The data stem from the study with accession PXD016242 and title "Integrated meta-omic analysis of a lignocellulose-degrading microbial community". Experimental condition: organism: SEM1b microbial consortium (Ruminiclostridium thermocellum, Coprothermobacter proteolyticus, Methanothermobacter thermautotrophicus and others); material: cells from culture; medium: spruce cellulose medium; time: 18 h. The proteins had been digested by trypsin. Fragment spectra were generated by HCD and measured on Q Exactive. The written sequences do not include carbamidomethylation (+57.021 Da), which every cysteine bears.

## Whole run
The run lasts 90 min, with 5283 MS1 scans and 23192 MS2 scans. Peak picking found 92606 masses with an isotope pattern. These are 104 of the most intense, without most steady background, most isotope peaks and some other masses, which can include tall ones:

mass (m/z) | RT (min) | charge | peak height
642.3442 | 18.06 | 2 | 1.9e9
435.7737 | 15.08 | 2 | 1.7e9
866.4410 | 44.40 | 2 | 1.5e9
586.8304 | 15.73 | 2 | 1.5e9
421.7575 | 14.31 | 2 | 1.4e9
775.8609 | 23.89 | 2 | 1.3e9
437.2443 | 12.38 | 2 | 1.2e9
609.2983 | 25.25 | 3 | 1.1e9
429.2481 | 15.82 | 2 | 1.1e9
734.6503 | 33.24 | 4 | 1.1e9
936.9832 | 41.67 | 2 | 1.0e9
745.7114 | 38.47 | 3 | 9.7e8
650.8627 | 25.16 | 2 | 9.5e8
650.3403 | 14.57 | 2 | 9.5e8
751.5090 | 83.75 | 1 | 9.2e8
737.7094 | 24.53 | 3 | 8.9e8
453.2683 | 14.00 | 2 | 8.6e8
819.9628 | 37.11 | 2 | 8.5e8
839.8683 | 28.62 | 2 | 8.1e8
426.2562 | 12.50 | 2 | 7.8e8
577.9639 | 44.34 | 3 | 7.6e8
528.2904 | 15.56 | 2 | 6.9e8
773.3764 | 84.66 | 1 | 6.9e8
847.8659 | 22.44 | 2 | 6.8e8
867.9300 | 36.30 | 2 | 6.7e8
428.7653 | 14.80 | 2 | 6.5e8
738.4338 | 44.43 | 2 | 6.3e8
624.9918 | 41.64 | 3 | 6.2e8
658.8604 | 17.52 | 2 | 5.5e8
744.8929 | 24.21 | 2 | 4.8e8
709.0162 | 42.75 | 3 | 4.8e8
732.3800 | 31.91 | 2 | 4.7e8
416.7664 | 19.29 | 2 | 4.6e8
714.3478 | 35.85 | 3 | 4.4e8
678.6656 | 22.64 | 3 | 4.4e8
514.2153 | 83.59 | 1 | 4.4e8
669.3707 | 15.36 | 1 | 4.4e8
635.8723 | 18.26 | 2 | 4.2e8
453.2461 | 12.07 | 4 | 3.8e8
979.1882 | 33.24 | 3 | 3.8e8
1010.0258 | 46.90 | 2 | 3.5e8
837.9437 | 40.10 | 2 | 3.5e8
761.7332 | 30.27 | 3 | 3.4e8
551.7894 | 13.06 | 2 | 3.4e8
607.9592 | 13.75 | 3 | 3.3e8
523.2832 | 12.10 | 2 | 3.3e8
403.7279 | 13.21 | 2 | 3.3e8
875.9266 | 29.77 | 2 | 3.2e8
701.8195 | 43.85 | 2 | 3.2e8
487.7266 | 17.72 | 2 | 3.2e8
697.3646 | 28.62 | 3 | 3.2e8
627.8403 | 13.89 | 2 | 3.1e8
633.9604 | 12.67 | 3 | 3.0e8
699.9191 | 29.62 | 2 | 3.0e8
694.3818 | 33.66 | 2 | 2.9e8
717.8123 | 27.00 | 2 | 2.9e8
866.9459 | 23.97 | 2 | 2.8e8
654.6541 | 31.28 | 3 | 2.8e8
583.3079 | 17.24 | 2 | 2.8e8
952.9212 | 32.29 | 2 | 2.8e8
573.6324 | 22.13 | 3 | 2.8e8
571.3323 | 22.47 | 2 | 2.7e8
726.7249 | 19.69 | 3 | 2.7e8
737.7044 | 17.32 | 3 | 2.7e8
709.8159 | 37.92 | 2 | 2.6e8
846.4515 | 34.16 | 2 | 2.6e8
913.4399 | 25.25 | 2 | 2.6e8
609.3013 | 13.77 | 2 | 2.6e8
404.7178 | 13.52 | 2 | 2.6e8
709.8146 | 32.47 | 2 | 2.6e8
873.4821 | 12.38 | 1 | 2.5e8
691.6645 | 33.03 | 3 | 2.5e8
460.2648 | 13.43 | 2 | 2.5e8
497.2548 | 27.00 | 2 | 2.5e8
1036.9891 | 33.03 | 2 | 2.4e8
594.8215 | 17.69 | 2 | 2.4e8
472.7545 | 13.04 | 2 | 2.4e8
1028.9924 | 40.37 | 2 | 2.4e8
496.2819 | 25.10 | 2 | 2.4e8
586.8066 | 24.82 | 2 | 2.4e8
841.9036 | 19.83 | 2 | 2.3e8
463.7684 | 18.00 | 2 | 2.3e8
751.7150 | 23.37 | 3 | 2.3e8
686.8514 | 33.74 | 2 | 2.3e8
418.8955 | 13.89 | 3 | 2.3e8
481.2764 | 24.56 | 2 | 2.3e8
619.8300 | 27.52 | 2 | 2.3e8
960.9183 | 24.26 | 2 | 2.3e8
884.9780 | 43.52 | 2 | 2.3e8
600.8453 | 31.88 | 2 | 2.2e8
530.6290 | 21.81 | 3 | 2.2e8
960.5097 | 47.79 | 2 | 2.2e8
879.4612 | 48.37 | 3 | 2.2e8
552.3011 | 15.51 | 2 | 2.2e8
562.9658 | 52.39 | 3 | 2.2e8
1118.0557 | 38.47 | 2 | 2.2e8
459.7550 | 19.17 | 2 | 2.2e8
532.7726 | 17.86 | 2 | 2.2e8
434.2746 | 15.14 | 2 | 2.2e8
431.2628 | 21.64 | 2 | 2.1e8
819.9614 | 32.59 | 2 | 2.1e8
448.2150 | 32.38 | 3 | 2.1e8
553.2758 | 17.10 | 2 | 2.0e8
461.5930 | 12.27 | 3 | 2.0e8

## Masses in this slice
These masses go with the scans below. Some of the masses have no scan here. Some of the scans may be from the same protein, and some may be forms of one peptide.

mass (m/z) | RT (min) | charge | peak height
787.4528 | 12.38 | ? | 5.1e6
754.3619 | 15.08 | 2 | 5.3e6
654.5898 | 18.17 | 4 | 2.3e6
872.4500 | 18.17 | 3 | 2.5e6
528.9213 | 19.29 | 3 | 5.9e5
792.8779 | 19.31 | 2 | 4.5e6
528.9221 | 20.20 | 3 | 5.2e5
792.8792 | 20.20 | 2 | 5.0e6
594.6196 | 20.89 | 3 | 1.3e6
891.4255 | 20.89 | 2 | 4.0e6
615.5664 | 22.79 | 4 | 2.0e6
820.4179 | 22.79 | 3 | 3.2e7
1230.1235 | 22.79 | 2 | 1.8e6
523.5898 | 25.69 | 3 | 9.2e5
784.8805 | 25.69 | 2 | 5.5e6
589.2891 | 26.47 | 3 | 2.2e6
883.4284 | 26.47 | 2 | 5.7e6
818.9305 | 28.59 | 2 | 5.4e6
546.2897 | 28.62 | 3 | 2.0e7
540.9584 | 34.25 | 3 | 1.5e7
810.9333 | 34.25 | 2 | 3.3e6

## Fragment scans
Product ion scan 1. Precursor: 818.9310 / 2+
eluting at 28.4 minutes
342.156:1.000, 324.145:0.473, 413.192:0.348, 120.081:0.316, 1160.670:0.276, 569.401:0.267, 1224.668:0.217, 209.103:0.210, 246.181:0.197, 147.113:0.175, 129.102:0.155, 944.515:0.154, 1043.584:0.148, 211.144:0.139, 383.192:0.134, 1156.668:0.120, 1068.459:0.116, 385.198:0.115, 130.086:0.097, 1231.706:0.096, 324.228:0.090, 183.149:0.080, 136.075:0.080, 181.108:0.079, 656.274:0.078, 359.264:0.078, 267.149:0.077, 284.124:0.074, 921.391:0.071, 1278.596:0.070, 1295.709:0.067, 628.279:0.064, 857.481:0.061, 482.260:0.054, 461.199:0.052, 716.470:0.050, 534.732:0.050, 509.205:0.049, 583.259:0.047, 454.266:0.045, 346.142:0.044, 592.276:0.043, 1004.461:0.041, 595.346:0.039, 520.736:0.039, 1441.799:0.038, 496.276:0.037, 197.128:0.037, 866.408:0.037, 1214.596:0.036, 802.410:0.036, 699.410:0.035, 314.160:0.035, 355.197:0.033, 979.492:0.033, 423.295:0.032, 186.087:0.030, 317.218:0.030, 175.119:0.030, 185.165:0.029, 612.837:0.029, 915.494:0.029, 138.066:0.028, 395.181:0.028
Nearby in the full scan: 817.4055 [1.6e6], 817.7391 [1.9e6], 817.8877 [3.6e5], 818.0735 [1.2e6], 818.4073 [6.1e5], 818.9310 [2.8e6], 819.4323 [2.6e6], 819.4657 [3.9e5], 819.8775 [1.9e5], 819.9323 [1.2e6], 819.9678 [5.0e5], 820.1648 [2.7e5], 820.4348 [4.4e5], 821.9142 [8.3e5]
Matched peaks:
- y1 +K, 147.113
- y2 +V, 246.181
- y3 +I, 359.264
- y5 +PL, 569.401
- y6 +F, 716.470
- y10, 1224.668
- y10^2+, 612.837
- y11 +A, 1295.709
- b3 +GFH, 342.156
- b4 +A, 413.192
- b8, 921.391
- b8^2+, 461.199
- b9 +F, 1068.459
- b9^2+, 534.732
- b10^2+ +P, 583.259
- b11 +L, 1278.596
- y1-18, 129.102
- y1-17, 130.086
- y10-64, 1160.670
- y11-64, 1231.706
- b3-18, 324.145
- b4-18, 395.181
- b9-64, 1004.461
- b11-64, 1214.596
- a3, 314.160
- a4, 385.198
- internal HA-28, 181.108
- internal PL-28, 183.149
- internal HA, 209.103
- internal PL, 211.144
- internal PLI, 324.228
- internal PTM(ox), 346.142
- internal PLIV, 423.295
- internal PTM(ox)Y, 509.205
- internal PTM(ox)YF, 656.274
- imm. F, 120.081
- imm. Y, 136.075
What it could be:
1) GFHAPTM(ox)YFPLIVK - firm, 99%
From: Probable glycine dehydrogenase (decarboxylating) subunit 2 (gcvPB, B5Y9D3, Coprothermobacter proteolyticus)
Probable co-eluting peptide: VPADVIVSGTPINISR [z=2] - y1 175.119, b2 197.128, b4 383.192, b5 482.260, b6 595.346, y6 699.410, y8 857.481, y9 944.515, y10 1043.584, y11 1156.668, y14 1441.799

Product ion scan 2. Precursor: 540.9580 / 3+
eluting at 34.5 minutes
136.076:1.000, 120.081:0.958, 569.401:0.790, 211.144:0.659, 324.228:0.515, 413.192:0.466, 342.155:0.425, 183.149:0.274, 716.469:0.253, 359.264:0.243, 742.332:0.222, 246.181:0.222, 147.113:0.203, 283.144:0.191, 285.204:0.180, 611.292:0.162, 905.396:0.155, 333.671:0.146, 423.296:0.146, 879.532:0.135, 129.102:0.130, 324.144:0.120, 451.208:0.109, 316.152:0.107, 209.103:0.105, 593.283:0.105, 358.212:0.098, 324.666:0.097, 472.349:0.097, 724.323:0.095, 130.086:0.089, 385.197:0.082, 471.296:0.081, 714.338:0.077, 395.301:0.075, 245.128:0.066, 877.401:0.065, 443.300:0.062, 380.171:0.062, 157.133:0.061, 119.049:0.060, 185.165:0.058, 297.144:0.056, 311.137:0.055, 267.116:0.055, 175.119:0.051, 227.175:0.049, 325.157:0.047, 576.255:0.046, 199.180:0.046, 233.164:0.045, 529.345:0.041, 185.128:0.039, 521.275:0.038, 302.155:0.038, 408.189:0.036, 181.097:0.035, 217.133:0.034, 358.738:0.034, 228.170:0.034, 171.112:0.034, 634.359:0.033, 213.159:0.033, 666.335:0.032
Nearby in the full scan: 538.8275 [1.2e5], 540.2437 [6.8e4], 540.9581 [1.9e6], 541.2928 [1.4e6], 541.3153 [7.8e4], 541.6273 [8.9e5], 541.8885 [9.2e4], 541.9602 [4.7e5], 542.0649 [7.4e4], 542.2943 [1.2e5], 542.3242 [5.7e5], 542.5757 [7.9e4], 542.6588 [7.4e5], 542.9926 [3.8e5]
Relative to scan 1, this peptide measures about 16.00 Da lighter. Shared peaks include that scan's b3, b4, y1, y2, y3, y5 and y6. Shifted by that mass: scan 1's b8 to 905.396.
Matched peaks:
- y1 +K, 147.113
- y2 +V, 246.181
- y3 +I, 359.264
- y4 +L, 472.349
- y5 +P, 569.401
- y5^2+, 285.204
- y6 +F, 716.469
- y6^2+, 358.738
- y7 +Y, 879.532
- b3 +GFH, 342.155
- b4 +A, 413.192
- b6 +PT, 611.292
- b7 +M, 742.332
- b8 +Y, 905.396
- y1-18, 129.102
- y1-17, 130.086
- y2-18, 228.170
- b3-18, 324.144
- b6-18, 593.283
- b6-18^2+, 297.144
- b7-18, 724.323
- a4, 385.197
- a7, 714.338
- a8, 877.401
- internal PL-28, 183.149
- internal IV-28, 185.165
- internal LI-28, 199.180
- internal HA, 209.103
- internal PL, 211.144
- internal IV, 213.159
- internal FP-28, 217.133
- internal LI, 227.175
- internal FP, 245.128
- internal YF-28, 283.144
- internal YF, 311.137
- internal PLI, 324.228
- internal FPL, 358.212
- internal YFP, 408.189
- internal PLIV, 423.296
- internal FPLI, 471.296
- internal YFPL, 521.275
- imm. F, 120.081
- imm. Y, 136.076
What it could be:
1) GFHAPTMYFPLIVK - firm, 99%
From: Probable glycine dehydrogenase (decarboxylating) subunit 2 (gcvPB, B5Y9D3, Coprothermobacter proteolyticus)

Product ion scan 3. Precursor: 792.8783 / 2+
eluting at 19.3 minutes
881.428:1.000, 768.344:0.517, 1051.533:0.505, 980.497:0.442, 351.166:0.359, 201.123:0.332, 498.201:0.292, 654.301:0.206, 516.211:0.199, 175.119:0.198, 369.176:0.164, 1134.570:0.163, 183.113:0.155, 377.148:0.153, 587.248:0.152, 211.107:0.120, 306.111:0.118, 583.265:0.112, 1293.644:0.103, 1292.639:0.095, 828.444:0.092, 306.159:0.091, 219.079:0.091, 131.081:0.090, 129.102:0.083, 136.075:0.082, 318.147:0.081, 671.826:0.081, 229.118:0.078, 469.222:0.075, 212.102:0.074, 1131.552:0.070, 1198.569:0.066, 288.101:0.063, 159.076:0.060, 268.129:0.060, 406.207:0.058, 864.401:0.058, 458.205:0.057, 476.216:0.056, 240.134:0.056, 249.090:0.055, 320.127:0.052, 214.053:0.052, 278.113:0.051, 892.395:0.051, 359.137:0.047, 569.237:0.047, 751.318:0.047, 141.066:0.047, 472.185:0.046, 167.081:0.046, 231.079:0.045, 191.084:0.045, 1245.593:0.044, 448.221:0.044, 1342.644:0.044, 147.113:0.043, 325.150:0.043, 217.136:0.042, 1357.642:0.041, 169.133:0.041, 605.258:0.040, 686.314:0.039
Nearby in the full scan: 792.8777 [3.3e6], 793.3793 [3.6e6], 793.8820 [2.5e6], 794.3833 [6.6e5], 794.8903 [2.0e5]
Matched peaks:
- y1 +R, 175.119
- y2 +M, 306.159
- y3 +Y, 469.222
- y4 +N, 583.265
- y5 +A, 654.301
- y6 +N, 768.344
- y7 +L, 881.428
- y8 +V, 980.497
- y9 +A, 1051.533
- y10 +M(ox), 1198.569
- b2 +EV, 229.118
- b6, 605.258
- y6-17, 751.318
- y7-17, 864.401
- y10-64, 1134.570
- y12-64, 1292.639
- b2-18, 211.107
- b3-18, 268.129
- b4-18, 369.176
- b5-18, 516.211
- b6-18, 587.248
- b7-18, 686.314
- a2, 201.123
- internal GT-28, 131.081
- internal GT-18, 141.066
- internal GT, 159.076
- internal M(ox)A-28, 191.084
- internal M(ox)A, 219.079
- internal TM(ox)-18, 231.079
- internal TM(ox), 249.090
- internal NY, 278.113
- internal GTM(ox)-18, 288.101
- internal GTM(ox), 306.111
- internal M(ox)AV, 318.147
- internal TM(ox)A, 320.127
- internal GTM(ox)A, 377.148
- imm. Y, 136.075
- y12-64 13C, 1293.644
What it could be:
1) EVGTM(ox)AVLNANYMR - firm, 99%
From: Probable glycine dehydrogenase (decarboxylating) subunit 2 (gcvPB, B5Y9D3, Coprothermobacter proteolyticus)

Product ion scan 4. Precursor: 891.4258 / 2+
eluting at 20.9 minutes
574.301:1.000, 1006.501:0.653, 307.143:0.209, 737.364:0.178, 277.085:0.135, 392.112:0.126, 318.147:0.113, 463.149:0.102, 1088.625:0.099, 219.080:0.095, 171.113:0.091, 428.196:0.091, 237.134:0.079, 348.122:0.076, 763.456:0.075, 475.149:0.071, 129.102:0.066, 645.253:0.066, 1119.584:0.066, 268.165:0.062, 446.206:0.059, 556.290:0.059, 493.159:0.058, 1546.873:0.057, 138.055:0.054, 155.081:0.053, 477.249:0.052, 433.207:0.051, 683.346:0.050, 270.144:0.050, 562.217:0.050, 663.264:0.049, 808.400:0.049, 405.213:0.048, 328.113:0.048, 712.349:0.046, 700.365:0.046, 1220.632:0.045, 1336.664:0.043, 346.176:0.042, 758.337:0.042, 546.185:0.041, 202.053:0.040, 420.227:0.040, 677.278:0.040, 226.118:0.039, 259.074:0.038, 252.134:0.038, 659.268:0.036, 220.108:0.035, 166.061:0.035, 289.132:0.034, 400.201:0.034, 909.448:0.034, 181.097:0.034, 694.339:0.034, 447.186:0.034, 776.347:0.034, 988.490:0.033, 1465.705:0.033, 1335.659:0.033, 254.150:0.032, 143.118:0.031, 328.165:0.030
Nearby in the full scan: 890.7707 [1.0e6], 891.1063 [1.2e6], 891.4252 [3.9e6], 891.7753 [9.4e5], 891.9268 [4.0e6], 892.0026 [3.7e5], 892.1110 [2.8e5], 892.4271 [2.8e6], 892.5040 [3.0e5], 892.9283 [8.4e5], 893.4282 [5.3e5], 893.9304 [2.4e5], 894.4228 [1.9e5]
Matched peaks:
- y2 +CK, 307.143
- y3 +L, 420.227
- y4 +G, 477.249
- y5 +P, 574.301
- y6 +Y, 737.364
- y7 +A, 808.400
- y8 +T, 909.448
- y9 +P, 1006.501
- y10 +L, 1119.584
- y11 +T, 1220.632
- y12 +D, 1335.659
- b2 +VA, 171.113
- b3 +M(ox), 318.147
- b4 +E, 447.186
- b5 +D, 562.217
- b6 +T, 663.264
- b7 +L, 776.347
- y1-18, 129.102
- y2-18, 289.132
- y9-18, 988.490
- b3-64, 254.150
- b6-18, 645.253
- b7-64, 712.349
- b7-18, 758.337
- a2, 143.118
- internal PG, 155.081
- internal AM(ox), 219.080
- internal PTA-18, 252.134
- internal M(ox)E-18, 259.074
- internal PGL, 268.165
- internal PTA, 270.144
- internal M(ox)E, 277.085
- internal AM(ox)E, 348.122
- internal M(ox)ED, 392.112
- internal PGLC, 428.196
- internal PTAY, 433.207
- internal AM(ox)ED, 463.149
- internal M(ox)EDT, 493.159
- y12 13C, 1336.664
What it could be:
1) VAM(ox)EDTLPTAYPGLCK - firm, 99%
From: Probable glycine dehydrogenase (decarboxylating) subunit 2 (gcvPB, B5Y9D3, Coprothermobacter proteolyticus)

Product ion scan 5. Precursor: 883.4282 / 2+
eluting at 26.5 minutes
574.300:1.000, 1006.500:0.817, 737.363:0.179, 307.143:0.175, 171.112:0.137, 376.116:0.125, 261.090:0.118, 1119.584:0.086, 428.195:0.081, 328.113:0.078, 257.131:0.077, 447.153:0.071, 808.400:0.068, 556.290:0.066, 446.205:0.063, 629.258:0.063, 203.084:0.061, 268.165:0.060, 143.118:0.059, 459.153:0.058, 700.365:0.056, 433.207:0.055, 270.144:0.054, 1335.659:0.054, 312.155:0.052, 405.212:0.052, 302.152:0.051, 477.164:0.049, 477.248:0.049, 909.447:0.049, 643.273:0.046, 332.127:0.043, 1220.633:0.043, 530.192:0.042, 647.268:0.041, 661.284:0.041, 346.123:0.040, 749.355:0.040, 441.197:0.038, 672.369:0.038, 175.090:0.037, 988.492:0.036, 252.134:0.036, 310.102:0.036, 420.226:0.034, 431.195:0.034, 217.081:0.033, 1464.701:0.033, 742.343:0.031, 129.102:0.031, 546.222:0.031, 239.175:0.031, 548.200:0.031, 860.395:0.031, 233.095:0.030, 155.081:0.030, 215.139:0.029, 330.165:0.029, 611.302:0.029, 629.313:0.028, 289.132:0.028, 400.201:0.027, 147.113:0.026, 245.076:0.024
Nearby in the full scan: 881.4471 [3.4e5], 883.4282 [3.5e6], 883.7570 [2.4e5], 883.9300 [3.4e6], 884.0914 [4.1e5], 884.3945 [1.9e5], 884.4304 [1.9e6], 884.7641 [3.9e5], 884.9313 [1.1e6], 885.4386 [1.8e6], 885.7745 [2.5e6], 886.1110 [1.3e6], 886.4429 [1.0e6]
Relative to scan 4, this peptide measures about 16.00 Da lighter. The peaks in common include scan 4's y5, y6, y7, y8, y9, y10, y11 and y12. Moved by the same mass: that scan's b3 to 302.152, b4 to 431.195, b5 to 546.222, b6 to 647.268.
Matched peaks:
- y1 +K, 147.113
- y2 +C, 307.143
- y3 +L, 420.226
- y4 +G, 477.248
- y5 +P, 574.300
- y6 +Y, 737.363
- y7 +A, 808.400
- y8 +T, 909.447
- y9 +P, 1006.500
- y10 +L, 1119.584
- y11 +T, 1220.633
- y12 +D, 1335.659
- y13 +E, 1464.701
- b2 +VA, 171.112
- b3 +M, 302.152
- b4 +E, 431.195
- b5 +D, 546.222
- b6 +T, 647.268
- y1-18, 129.102
- y2-18, 289.132
- y9-18, 988.492
- b6-18, 629.258
- b7-18, 742.343
- a2, 143.118
- internal PG, 155.081
- internal AM-28, 175.090
- internal AM, 203.084
- internal TL, 215.139
- internal DT, 217.081
- internal ME-28, 233.095
- internal ED, 245.076
- internal PTA-18, 252.134
- internal ME, 261.090
- internal PGL, 268.165
- internal PTA, 270.144
- internal DTL-18, 312.155
- internal EDT-18, 328.113
- internal DTL, 330.165
- internal AME, 332.127
- internal EDT, 346.123
- internal MED, 376.116
- internal PGLC, 428.195
- internal PTAY, 433.207
- internal AMED, 447.153
- internal MEDT, 477.164
What it could be:
1) VAMEDTLPTAYPGLCK - firm, 99%
From: Probable glycine dehydrogenase (decarboxylating) subunit 2 (gcvPB, B5Y9D3, Coprothermobacter proteolyticus)

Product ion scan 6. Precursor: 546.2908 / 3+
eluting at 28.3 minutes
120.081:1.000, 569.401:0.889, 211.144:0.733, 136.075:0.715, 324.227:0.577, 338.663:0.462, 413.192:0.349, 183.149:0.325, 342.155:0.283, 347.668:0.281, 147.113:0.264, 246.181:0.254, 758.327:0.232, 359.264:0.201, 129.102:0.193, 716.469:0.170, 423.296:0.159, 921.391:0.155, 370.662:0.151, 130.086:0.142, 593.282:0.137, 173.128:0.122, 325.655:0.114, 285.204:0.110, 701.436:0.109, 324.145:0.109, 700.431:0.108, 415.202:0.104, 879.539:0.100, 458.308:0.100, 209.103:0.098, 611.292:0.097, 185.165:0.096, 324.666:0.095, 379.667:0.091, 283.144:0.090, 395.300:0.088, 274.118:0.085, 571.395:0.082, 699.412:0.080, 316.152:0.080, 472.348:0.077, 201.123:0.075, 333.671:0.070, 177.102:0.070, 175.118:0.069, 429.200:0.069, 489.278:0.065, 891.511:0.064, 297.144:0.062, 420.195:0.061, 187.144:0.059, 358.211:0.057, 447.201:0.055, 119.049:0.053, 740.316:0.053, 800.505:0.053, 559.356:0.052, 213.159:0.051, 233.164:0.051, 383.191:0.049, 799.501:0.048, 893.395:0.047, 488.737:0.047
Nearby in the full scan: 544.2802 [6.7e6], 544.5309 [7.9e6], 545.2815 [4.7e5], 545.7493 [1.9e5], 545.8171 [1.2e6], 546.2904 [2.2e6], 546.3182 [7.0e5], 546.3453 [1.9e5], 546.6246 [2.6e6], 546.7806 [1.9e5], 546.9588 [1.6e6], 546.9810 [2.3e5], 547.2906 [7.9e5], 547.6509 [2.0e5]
Same neutral mass as scan 1, at another charge and at about the same time. Shared peaks include that scan's b3, b4, b8, y1, y2, y3, y5 and y6.
Matched peaks:
- y1 +K, 147.113
- y2 +V, 246.181
- y3 +I, 359.264
- y4 +L, 472.348
- y5 +P, 569.401
- y5^2+, 285.204
- y6 +F, 716.469
- y7 +Y, 879.539
- b3 +GFH, 342.155
- b4 +A, 413.192
- b6 +PT, 611.292
- b7 +M(ox), 758.327
- b7^2+, 379.667
- b8 +Y, 921.391
- y1-18, 129.102
- y1-17, 130.086
- b3-18, 324.145
- b6-18, 593.282
- b6-18^2+, 297.144
- b7-18, 740.316
- b7-18^2+, 370.662
- a2, 177.102
- a8, 893.395
- internal PL-28, 183.149
- internal IV-28, 185.165
- internal HA, 209.103
- internal PL, 211.144
- internal IV, 213.159
- internal PLI, 324.227
- internal FPL, 358.211
- internal PLIV, 423.296
- imm. F, 120.081
- imm. Y, 136.075
What it could be:
1) GFHAPTM(ox)YFPLIVK - firm, 99%
From: Probable glycine dehydrogenase (decarboxylating) subunit 2 (gcvPB, B5Y9D3, Coprothermobacter proteolyticus)

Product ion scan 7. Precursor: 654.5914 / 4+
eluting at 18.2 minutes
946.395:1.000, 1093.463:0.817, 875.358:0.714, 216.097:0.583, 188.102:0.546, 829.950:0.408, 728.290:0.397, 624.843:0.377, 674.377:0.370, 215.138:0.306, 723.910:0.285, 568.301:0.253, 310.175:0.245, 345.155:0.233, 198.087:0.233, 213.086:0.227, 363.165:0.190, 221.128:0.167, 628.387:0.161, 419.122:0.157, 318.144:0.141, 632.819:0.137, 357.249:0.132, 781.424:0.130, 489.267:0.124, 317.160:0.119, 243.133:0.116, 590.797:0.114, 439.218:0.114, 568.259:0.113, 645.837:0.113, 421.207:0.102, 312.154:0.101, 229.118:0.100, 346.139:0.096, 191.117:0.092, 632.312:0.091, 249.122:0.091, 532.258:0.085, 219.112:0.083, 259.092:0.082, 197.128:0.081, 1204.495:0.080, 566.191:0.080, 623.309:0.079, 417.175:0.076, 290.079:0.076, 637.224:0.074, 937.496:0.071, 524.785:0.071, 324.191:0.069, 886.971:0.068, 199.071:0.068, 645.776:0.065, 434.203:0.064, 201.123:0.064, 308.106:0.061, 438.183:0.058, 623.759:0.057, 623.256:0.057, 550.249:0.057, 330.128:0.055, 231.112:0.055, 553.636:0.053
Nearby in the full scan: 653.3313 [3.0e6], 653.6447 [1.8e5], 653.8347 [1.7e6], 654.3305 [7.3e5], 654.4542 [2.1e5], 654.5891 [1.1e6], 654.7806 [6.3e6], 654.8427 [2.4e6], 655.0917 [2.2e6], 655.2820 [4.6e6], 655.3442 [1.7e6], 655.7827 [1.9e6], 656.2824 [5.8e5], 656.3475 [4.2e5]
Matched peaks:
- y5, 628.387
- y8^2+ +PHD, 489.267
- y9^2+ +A, 524.785
- y10^2+ +S, 568.301
- y11^2+ +L, 624.843
- y12^2+ +V, 674.377
- y13^2+ +V, 723.910
- y14^2+ +D, 781.424
- y15^2+ +P, 829.950
- y15^3+, 553.636
- y16^2+ +N, 886.971
- y17^2+ +T, 937.496
- b2 +EI, 243.133
- b3-18, 324.191
- a2, 215.138
- internal PDV, 312.154
- internal EEA, 330.128
What it could be:
1) EIVEEAATNPDVVLSAPHDTPVRR - firm, 99%
From: Probable glycine dehydrogenase (decarboxylating) subunit 2 (gcvPB, B5Y9D3, Coprothermobacter proteolyticus)
Probable co-eluting peptide: NTFAFCEEYK [z=2] - b2 216.097, y2 310.175, b3 363.165, b4 434.203, y3 439.218, y4 568.259, y5 728.290, y6 875.358, y7 946.395, y8 1093.463

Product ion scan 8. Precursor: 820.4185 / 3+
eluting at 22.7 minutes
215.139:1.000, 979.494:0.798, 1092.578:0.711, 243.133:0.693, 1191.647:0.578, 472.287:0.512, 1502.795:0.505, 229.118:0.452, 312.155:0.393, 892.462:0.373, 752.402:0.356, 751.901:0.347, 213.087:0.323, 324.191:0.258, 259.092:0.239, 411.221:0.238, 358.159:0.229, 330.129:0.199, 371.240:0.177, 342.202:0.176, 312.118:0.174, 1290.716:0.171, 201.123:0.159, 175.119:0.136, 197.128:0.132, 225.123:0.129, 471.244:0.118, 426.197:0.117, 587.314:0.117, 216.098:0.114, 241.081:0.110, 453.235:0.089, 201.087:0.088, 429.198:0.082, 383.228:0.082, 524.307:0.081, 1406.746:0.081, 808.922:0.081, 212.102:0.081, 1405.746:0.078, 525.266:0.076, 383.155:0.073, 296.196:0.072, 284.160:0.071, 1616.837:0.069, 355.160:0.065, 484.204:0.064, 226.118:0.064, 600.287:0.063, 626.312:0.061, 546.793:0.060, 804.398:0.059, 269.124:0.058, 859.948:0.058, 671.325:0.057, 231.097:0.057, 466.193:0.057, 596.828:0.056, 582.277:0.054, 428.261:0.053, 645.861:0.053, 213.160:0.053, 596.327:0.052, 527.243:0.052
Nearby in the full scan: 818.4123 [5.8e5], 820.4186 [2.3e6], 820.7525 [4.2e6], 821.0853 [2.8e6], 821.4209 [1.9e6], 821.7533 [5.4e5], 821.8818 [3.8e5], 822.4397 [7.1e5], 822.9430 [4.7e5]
Compared with scan 7, this peptide measures about 156.10 Da lighter. The peaks in common include scan 7's b2. Moved by the same mass, divided by the ion's charge: that scan's y5 to 472.287 (y4 here), y11^2+ to 546.793 (y10^2+ here), y12^2+ to 596.327 (y11^2+ here), y13^2+ to 645.861 (y12^2+ here), y15^2+ to 751.901 (y14^2+ here).
Matched peaks:
- y1 +R, 175.119
- y3 +PV, 371.240
- y4 +T, 472.287
- y5 +D, 587.314
- y8 +APH, 892.462
- y9 +S, 979.494
- y10 +L, 1092.578
- y10^2+, 546.793
- y11 +V, 1191.647
- y11^2+, 596.327
- y12 +V, 1290.716
- y12^2+, 645.861
- y13 +D, 1405.746
- y14 +P, 1502.795
- y14^2+, 751.901
- y15 +N, 1616.837
- y15^2+, 808.922
- b2 +EI, 243.133
- b3 +V, 342.202
- b4 +E, 471.244
- b5 +E, 600.287
- b6 +A, 671.325
- y7-17, 804.398
- b2-18, 225.123
- b3-18, 324.191
- b4-18, 453.235
- b5-18, 582.277
- a2, 215.139
- internal PV, 197.128
- internal EA, 201.087
- internal LS, 201.123
- internal NP, 212.102
- internal PD, 213.087
- internal IV, 213.160
- internal TN, 216.098
- internal VE, 229.118
- internal EE-28, 231.097
- internal EE-18, 241.081
- internal EE, 259.092
- internal EEA-18, 312.118
- internal PDV, 312.155
- internal EEA, 330.129
- internal VEE, 358.159
- internal PDVV, 411.221
- internal NPDV, 426.197
- internal VEEA, 429.198
- internal PDVVL, 524.307
- y11^2+ 13C, 596.828
- y14^2+ 13C, 752.402
- y13 13C, 1406.746
What it could be:
1) EIVEEAATNPDVVLSAPHDTPVR - firm, 99%
From: Probable glycine dehydrogenase (decarboxylating) subunit 2 (gcvPB, B5Y9D3, Coprothermobacter proteolyticus)

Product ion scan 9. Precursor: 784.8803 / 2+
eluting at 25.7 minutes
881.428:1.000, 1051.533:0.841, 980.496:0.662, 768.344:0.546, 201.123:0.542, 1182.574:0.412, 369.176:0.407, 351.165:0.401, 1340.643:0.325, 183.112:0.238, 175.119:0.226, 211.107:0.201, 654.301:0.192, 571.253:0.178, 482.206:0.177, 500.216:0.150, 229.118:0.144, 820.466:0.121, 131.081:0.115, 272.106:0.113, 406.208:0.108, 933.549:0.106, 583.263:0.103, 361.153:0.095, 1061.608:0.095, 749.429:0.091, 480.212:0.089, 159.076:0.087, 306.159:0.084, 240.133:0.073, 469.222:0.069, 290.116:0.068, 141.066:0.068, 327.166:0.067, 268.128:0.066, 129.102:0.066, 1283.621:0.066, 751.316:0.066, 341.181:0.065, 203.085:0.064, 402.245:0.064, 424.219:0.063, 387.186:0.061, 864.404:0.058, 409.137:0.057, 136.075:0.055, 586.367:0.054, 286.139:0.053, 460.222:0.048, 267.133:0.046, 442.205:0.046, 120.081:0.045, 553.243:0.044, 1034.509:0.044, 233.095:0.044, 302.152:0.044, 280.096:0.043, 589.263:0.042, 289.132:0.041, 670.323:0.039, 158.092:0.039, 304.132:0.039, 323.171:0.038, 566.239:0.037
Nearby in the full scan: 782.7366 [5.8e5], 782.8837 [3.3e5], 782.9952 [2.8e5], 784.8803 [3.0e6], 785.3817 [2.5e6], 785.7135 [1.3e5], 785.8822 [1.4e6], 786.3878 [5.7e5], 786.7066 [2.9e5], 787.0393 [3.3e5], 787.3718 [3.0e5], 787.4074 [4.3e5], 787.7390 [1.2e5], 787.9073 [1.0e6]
Against scan 3, the neutral mass is about 16.00 Da lighter. Recurring here: that scan's y2, y3, y4, y5, y6, y7, y8 and y9. Shifted by that mass: scan 3's b6 to 589.263, y10 to 1182.574.
Matched peaks:
- y1 +R, 175.119
- y2 +M, 306.159
- y3 +Y, 469.222
- y4 +N, 583.263
- y5 +A, 654.301
- y6 +N, 768.344
- y7 +L, 881.428
- y8 +V, 980.496
- y9 +A, 1051.533
- y10 +M, 1182.574
- y11 +T, 1283.621
- y12 +G, 1340.643
- b2 +EV, 229.118
- b3 +G, 286.139
- b4 +T, 387.186
- b6 +MA, 589.263
- y1-17, 158.092
- y2-17, 289.132
- y4-17, 566.239
- y6-17, 751.316
- y7-17, 864.404
- y9-17, 1034.509
- b2-18, 211.107
- b3-18, 268.128
- b4-18, 369.176
- b5-18, 500.216
- b6-18, 571.253
- b7-18, 670.323
- a2, 201.123
- internal GT-28, 131.081
- internal GT-18, 141.066
- internal GT, 159.076
- internal MA, 203.085
- internal TM, 233.095
- internal GTM-18, 272.106
- internal GTM, 290.116
- internal MAV, 302.152
- internal TMA, 304.132
- internal GTMA, 361.153
- imm. Y, 136.075
What it could be:
1) EVGTMAVLNANYMR - firm, 99%
From: Probable glycine dehydrogenase (decarboxylating) subunit 2 (gcvPB, B5Y9D3, Coprothermobacter proteolyticus)

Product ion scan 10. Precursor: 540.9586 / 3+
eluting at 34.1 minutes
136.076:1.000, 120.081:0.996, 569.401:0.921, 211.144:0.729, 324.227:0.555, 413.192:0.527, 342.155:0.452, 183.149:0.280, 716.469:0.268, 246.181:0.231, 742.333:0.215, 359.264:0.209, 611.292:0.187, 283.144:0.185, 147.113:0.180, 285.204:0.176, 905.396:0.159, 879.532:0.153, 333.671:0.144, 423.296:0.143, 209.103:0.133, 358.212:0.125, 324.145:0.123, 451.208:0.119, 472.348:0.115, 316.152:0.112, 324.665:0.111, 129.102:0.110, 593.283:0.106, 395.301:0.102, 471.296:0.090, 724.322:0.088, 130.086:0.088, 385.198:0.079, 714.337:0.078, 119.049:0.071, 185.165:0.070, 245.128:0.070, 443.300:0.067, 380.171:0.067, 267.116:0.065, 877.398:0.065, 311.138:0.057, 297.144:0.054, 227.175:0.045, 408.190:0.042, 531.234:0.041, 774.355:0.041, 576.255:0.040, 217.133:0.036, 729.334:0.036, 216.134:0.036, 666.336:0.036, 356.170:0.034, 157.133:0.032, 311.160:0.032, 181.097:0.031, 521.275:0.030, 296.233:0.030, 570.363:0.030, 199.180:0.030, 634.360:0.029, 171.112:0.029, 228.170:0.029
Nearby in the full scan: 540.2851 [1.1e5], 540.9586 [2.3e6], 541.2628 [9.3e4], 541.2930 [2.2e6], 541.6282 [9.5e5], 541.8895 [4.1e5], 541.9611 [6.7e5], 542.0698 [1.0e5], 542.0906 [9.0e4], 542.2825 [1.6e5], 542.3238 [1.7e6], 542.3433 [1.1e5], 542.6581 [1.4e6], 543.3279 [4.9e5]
Same precursor as scan 2 and at about the same time. Shared peaks include that scan's y1, y2, y3, y4, y5, y5^2+, y6 and y7.
Matched peaks:
- y1 +K, 147.113
- y2 +V, 246.181
- y3 +I, 359.264
- y4 +L, 472.348
- y5 +P, 569.401
- y5^2+, 285.204
- y6 +F, 716.469
- y7 +Y, 879.532
- b3 +GFH, 342.155
- b4 +A, 413.192
- b6 +PT, 611.292
- b7 +M, 742.333
- b8 +Y, 905.396
- y1-18, 129.102
- y1-17, 130.086
- y2-18, 228.170
- b3-18, 324.145
- b6-18, 593.283
- b6-18^2+, 297.144
- b7-18, 724.322
- a4, 385.198
- a7, 714.337
- a8, 877.398
- internal PL-28, 183.149
- internal LI-28, 199.180
- internal HA, 209.103
- internal PL, 211.144
- internal FP-28, 217.133
- internal LI, 227.175
- internal FP, 245.128
- internal YF-28, 283.144
- internal YF, 311.138
- internal PLI, 324.227
- internal FHA, 356.170
- internal FPL, 358.212
- internal YFP, 408.190
- internal PLIV, 423.296
- internal FPLI, 471.296
- internal YFPL, 521.275
- imm. F, 120.081
- imm. Y, 136.076
What it could be:
1) GFHAPTMYFPLIVK - firm, 99%
From: Probable glycine dehydrogenase (decarboxylating) subunit 2 (gcvPB, B5Y9D3, Coprothermobacter proteolyticus)

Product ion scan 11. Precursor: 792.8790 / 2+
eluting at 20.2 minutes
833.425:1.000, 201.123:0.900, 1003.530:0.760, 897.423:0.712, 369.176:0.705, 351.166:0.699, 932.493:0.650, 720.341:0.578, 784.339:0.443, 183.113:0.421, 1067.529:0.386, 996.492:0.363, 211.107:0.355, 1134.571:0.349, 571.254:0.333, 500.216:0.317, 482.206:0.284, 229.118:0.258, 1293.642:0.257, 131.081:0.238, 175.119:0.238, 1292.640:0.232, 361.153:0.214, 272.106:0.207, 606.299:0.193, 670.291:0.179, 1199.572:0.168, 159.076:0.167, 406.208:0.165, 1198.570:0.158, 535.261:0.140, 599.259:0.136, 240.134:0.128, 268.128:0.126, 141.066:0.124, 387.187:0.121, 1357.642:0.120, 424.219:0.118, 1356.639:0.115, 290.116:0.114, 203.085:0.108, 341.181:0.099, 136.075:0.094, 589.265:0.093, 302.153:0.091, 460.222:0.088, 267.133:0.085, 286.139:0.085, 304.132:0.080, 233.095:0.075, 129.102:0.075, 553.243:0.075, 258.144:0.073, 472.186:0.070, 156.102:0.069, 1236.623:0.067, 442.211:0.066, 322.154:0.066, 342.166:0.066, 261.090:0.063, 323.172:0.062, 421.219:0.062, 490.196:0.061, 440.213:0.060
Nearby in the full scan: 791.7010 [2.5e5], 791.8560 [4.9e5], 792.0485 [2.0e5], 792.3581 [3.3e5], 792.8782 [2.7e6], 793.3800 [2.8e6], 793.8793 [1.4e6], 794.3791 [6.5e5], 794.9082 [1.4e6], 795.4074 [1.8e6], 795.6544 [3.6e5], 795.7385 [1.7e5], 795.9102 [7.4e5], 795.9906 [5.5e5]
Same precursor as scan 3. A modification may sit on another residue here, which would move the fragments between the two sites. Shared peaks include that scan's b2, y1 and y10.
Matched peaks:
- y1 +R, 175.119
- y2 +M(ox), 322.154
- y4 +NY, 599.259
- y5 +A, 670.291
- y6 +N, 784.339
- y7 +L, 897.423
- y8 +V, 996.492
- y9 +A, 1067.529
- y10 +M, 1198.570
- y12 +GT, 1356.639
- b2 +EV, 229.118
- b3 +G, 286.139
- b4 +T, 387.187
- b6 +MA, 589.265
- y3-64, 421.219
- y4-64, 535.261
- y5-64, 606.299
- y6-64, 720.341
- y7-64, 833.425
- y8-64, 932.493
- y9-64, 1003.530
- y10-64, 1134.571
- y12-64, 1292.640
- b2-18, 211.107
- b3-18, 268.128
- b4-18, 369.176
- b5-18, 500.216
- b6-18, 571.254
- a2, 201.123
- a3, 258.144
- internal GT-28, 131.081
- internal GT-18, 141.066
- internal GT, 159.076
- internal MA, 203.085
- internal TM, 233.095
- internal GTM-18, 272.106
- internal GTM, 290.116
- internal MAV, 302.153
- internal TMA, 304.132
- internal GTMA, 361.153
- imm. Y, 136.075
- y10 13C, 1199.572
- y12-64 13C, 1293.642
- y12 13C, 1357.642
What it could be:
1) EVGTMAVLNANYM(ox)R - firm, 99%
From: Probable glycine dehydrogenase (decarboxylating) subunit 2 (gcvPB, B5Y9D3, Coprothermobacter proteolyticus)

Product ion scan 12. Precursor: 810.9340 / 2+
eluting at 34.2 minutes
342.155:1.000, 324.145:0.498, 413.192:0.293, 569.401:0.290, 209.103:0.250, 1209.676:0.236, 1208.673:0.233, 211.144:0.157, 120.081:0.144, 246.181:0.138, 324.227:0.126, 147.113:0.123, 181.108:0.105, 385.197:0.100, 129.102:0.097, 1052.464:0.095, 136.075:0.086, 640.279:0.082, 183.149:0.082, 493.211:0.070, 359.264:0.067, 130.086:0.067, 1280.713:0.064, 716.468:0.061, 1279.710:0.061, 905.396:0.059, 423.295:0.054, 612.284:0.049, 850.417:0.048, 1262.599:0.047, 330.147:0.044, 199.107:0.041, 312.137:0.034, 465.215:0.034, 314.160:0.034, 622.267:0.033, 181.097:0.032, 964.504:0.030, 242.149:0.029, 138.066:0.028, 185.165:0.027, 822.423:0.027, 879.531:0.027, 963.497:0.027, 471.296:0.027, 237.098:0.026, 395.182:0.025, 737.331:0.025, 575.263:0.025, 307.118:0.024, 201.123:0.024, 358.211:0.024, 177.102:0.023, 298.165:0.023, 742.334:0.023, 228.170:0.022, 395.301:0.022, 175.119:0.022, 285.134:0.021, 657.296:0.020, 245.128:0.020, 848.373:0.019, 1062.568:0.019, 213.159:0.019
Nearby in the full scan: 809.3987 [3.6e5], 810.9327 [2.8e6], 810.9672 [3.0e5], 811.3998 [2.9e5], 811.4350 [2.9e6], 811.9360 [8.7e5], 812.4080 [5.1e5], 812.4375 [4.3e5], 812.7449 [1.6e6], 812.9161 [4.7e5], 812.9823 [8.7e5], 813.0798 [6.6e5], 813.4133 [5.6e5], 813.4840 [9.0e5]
Same neutral mass as scan 10, at another charge and at about the same time. Shared peaks include scan 10's b7, b8, y1, y2, y3, y5, y6 and y7.
Matched peaks:
- y1 +K, 147.113
- y2 +V, 246.181
- y3 +I, 359.264
- y5 +PL, 569.401
- y6 +F, 716.468
- y7 +Y, 879.531
- y10 +PTM, 1208.673
- y11 +A, 1279.710
- b3 +GFH, 342.155
- b4 +A, 413.192
- b7 +PTM, 742.334
- b8 +Y, 905.396
- b9 +F, 1052.464
- b10^2+ +P, 575.263
- b11 +L, 1262.599
- y1-18, 129.102
- y1-17, 130.086
- y2-18, 228.170
- b3-18, 324.145
- b4-18, 395.182
- a2, 177.102
- a3, 314.160
- a4, 385.197
- internal PT-18, 181.097
- internal HA-28, 181.108
- internal PL-28, 183.149
- internal IV-28, 185.165
- internal PT, 199.107
- internal HA, 209.103
- internal PL, 211.144
- internal IV, 213.159
- internal FP, 245.128
- internal FH, 285.134
- internal PTM-18, 312.137
- internal PLI, 324.227
- internal PTM, 330.147
- internal FPL, 358.211
- internal PLIV, 423.295
- internal FPLI, 471.296
- internal PTMY, 493.211
- internal PTMYF, 640.279
- internal PTMYFP, 737.331
- imm. F, 120.081
- imm. Y, 136.075
- y10 13C, 1209.676
- y11 13C, 1280.713
What it could be:
1) GFHAPTMYFPLIVK - firm, 99%
From: Probable glycine dehydrogenase (decarboxylating) subunit 2 (gcvPB, B5Y9D3, Coprothermobacter proteolyticus)

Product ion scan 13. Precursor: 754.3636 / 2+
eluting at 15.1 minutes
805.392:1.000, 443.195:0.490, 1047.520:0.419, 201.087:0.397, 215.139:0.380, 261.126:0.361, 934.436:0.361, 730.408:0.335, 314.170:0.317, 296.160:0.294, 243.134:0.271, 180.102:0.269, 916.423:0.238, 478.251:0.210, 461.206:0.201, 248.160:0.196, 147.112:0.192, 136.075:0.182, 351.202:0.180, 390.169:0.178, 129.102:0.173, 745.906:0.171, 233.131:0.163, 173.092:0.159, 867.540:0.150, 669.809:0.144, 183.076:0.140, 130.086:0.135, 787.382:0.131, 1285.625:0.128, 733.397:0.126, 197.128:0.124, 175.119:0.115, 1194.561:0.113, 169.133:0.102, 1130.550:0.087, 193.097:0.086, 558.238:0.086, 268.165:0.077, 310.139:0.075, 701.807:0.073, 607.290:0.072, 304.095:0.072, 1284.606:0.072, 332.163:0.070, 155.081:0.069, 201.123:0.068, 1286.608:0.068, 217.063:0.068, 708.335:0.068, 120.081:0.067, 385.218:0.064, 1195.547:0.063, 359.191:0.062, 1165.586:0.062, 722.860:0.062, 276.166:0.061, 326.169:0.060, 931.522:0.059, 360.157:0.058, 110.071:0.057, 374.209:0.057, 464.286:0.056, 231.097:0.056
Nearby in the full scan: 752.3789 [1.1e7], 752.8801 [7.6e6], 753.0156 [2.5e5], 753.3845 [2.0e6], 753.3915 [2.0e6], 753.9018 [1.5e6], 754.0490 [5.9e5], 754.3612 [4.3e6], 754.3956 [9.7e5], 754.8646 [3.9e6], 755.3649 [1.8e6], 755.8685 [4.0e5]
Matched peaks:
- y1 +K, 147.112
- y2 +T, 248.160
- y4 +TE, 478.251
- y5 +E, 607.290
- y6 +T, 708.335
- y7 +P, 805.392
- y8 +E, 934.436
- y9 +I, 1047.520
- y10 +M(ox), 1194.561
- b2 +EA, 201.087
- b3 +L, 314.170
- b4 +M(ox), 461.206
- y1-18, 129.102
- y1-17, 130.086
- y3-18, 359.191
- y7-18, 787.382
- y8-18, 916.423
- y10-64, 1130.550
- b2-18, 183.076
- b3-18, 296.160
- b4-18, 443.195
- a2, 173.092
- internal IE-28, 215.139
- internal TE, 231.097
- internal LM(ox)-28, 233.131
- internal IE, 243.134
- internal LM(ox), 261.126
- internal ALM(ox), 332.163
- internal LM(ox)I, 374.209
- internal M(ox)IE, 390.169
- internal PTETE, 558.238
What it could be:
1) EALM(ox)IEPTETETK - firm, 99%
From: Probable glycine dehydrogenase (decarboxylating) subunit 2 (gcvPB, B5Y9D3, Coprothermobacter proteolyticus)

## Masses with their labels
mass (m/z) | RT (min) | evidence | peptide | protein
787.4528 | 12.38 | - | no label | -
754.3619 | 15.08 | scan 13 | EALM(ox)IEPTETETK | gcvPB
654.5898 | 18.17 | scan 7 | EIVEEAATNPDVVLSAPHDTPVRR | gcvPB
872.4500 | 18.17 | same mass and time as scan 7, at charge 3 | EIVEEAATNPDVVLSAPHDTPVRR | gcvPB
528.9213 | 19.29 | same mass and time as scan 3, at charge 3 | EVGTM(ox)AVLNANYMR | gcvPB
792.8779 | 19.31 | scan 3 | EVGTM(ox)AVLNANYMR | gcvPB
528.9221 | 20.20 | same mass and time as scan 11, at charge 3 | EVGTMAVLNANYM(ox)R | gcvPB
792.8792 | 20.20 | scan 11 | EVGTMAVLNANYM(ox)R | gcvPB
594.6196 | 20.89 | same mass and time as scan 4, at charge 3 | VAM(ox)EDTLPTAYPGLCK | gcvPB
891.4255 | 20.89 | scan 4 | VAM(ox)EDTLPTAYPGLCK | gcvPB
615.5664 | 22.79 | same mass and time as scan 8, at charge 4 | EIVEEAATNPDVVLSAPHDTPVR | gcvPB
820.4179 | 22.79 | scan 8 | EIVEEAATNPDVVLSAPHDTPVR | gcvPB
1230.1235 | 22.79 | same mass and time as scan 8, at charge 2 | EIVEEAATNPDVVLSAPHDTPVR | gcvPB
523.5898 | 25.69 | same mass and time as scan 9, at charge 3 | EVGTMAVLNANYMR | gcvPB
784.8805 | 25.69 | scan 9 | EVGTMAVLNANYMR | gcvPB
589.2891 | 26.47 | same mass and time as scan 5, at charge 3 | VAMEDTLPTAYPGLCK | gcvPB
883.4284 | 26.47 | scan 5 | VAMEDTLPTAYPGLCK | gcvPB
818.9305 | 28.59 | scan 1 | GFHAPTM(ox)YFPLIVK | gcvPB
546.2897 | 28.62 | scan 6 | GFHAPTM(ox)YFPLIVK | gcvPB
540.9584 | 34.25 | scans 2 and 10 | GFHAPTMYFPLIVK | gcvPB
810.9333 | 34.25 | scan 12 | GFHAPTMYFPLIVK | gcvPB

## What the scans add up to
- Scans 1, 2, 3, 4, 5, 6, 7, 8, 9, 10, 11, 12 and 13: 6 peptides of Probable glycine dehydrogenase (decarboxylating) subunit 2 (gcvPB, B5Y9D3, Coprothermobacter proteolyticus). These scans cover residues 347-376, 405-431 and 443-466 of its 480 residues.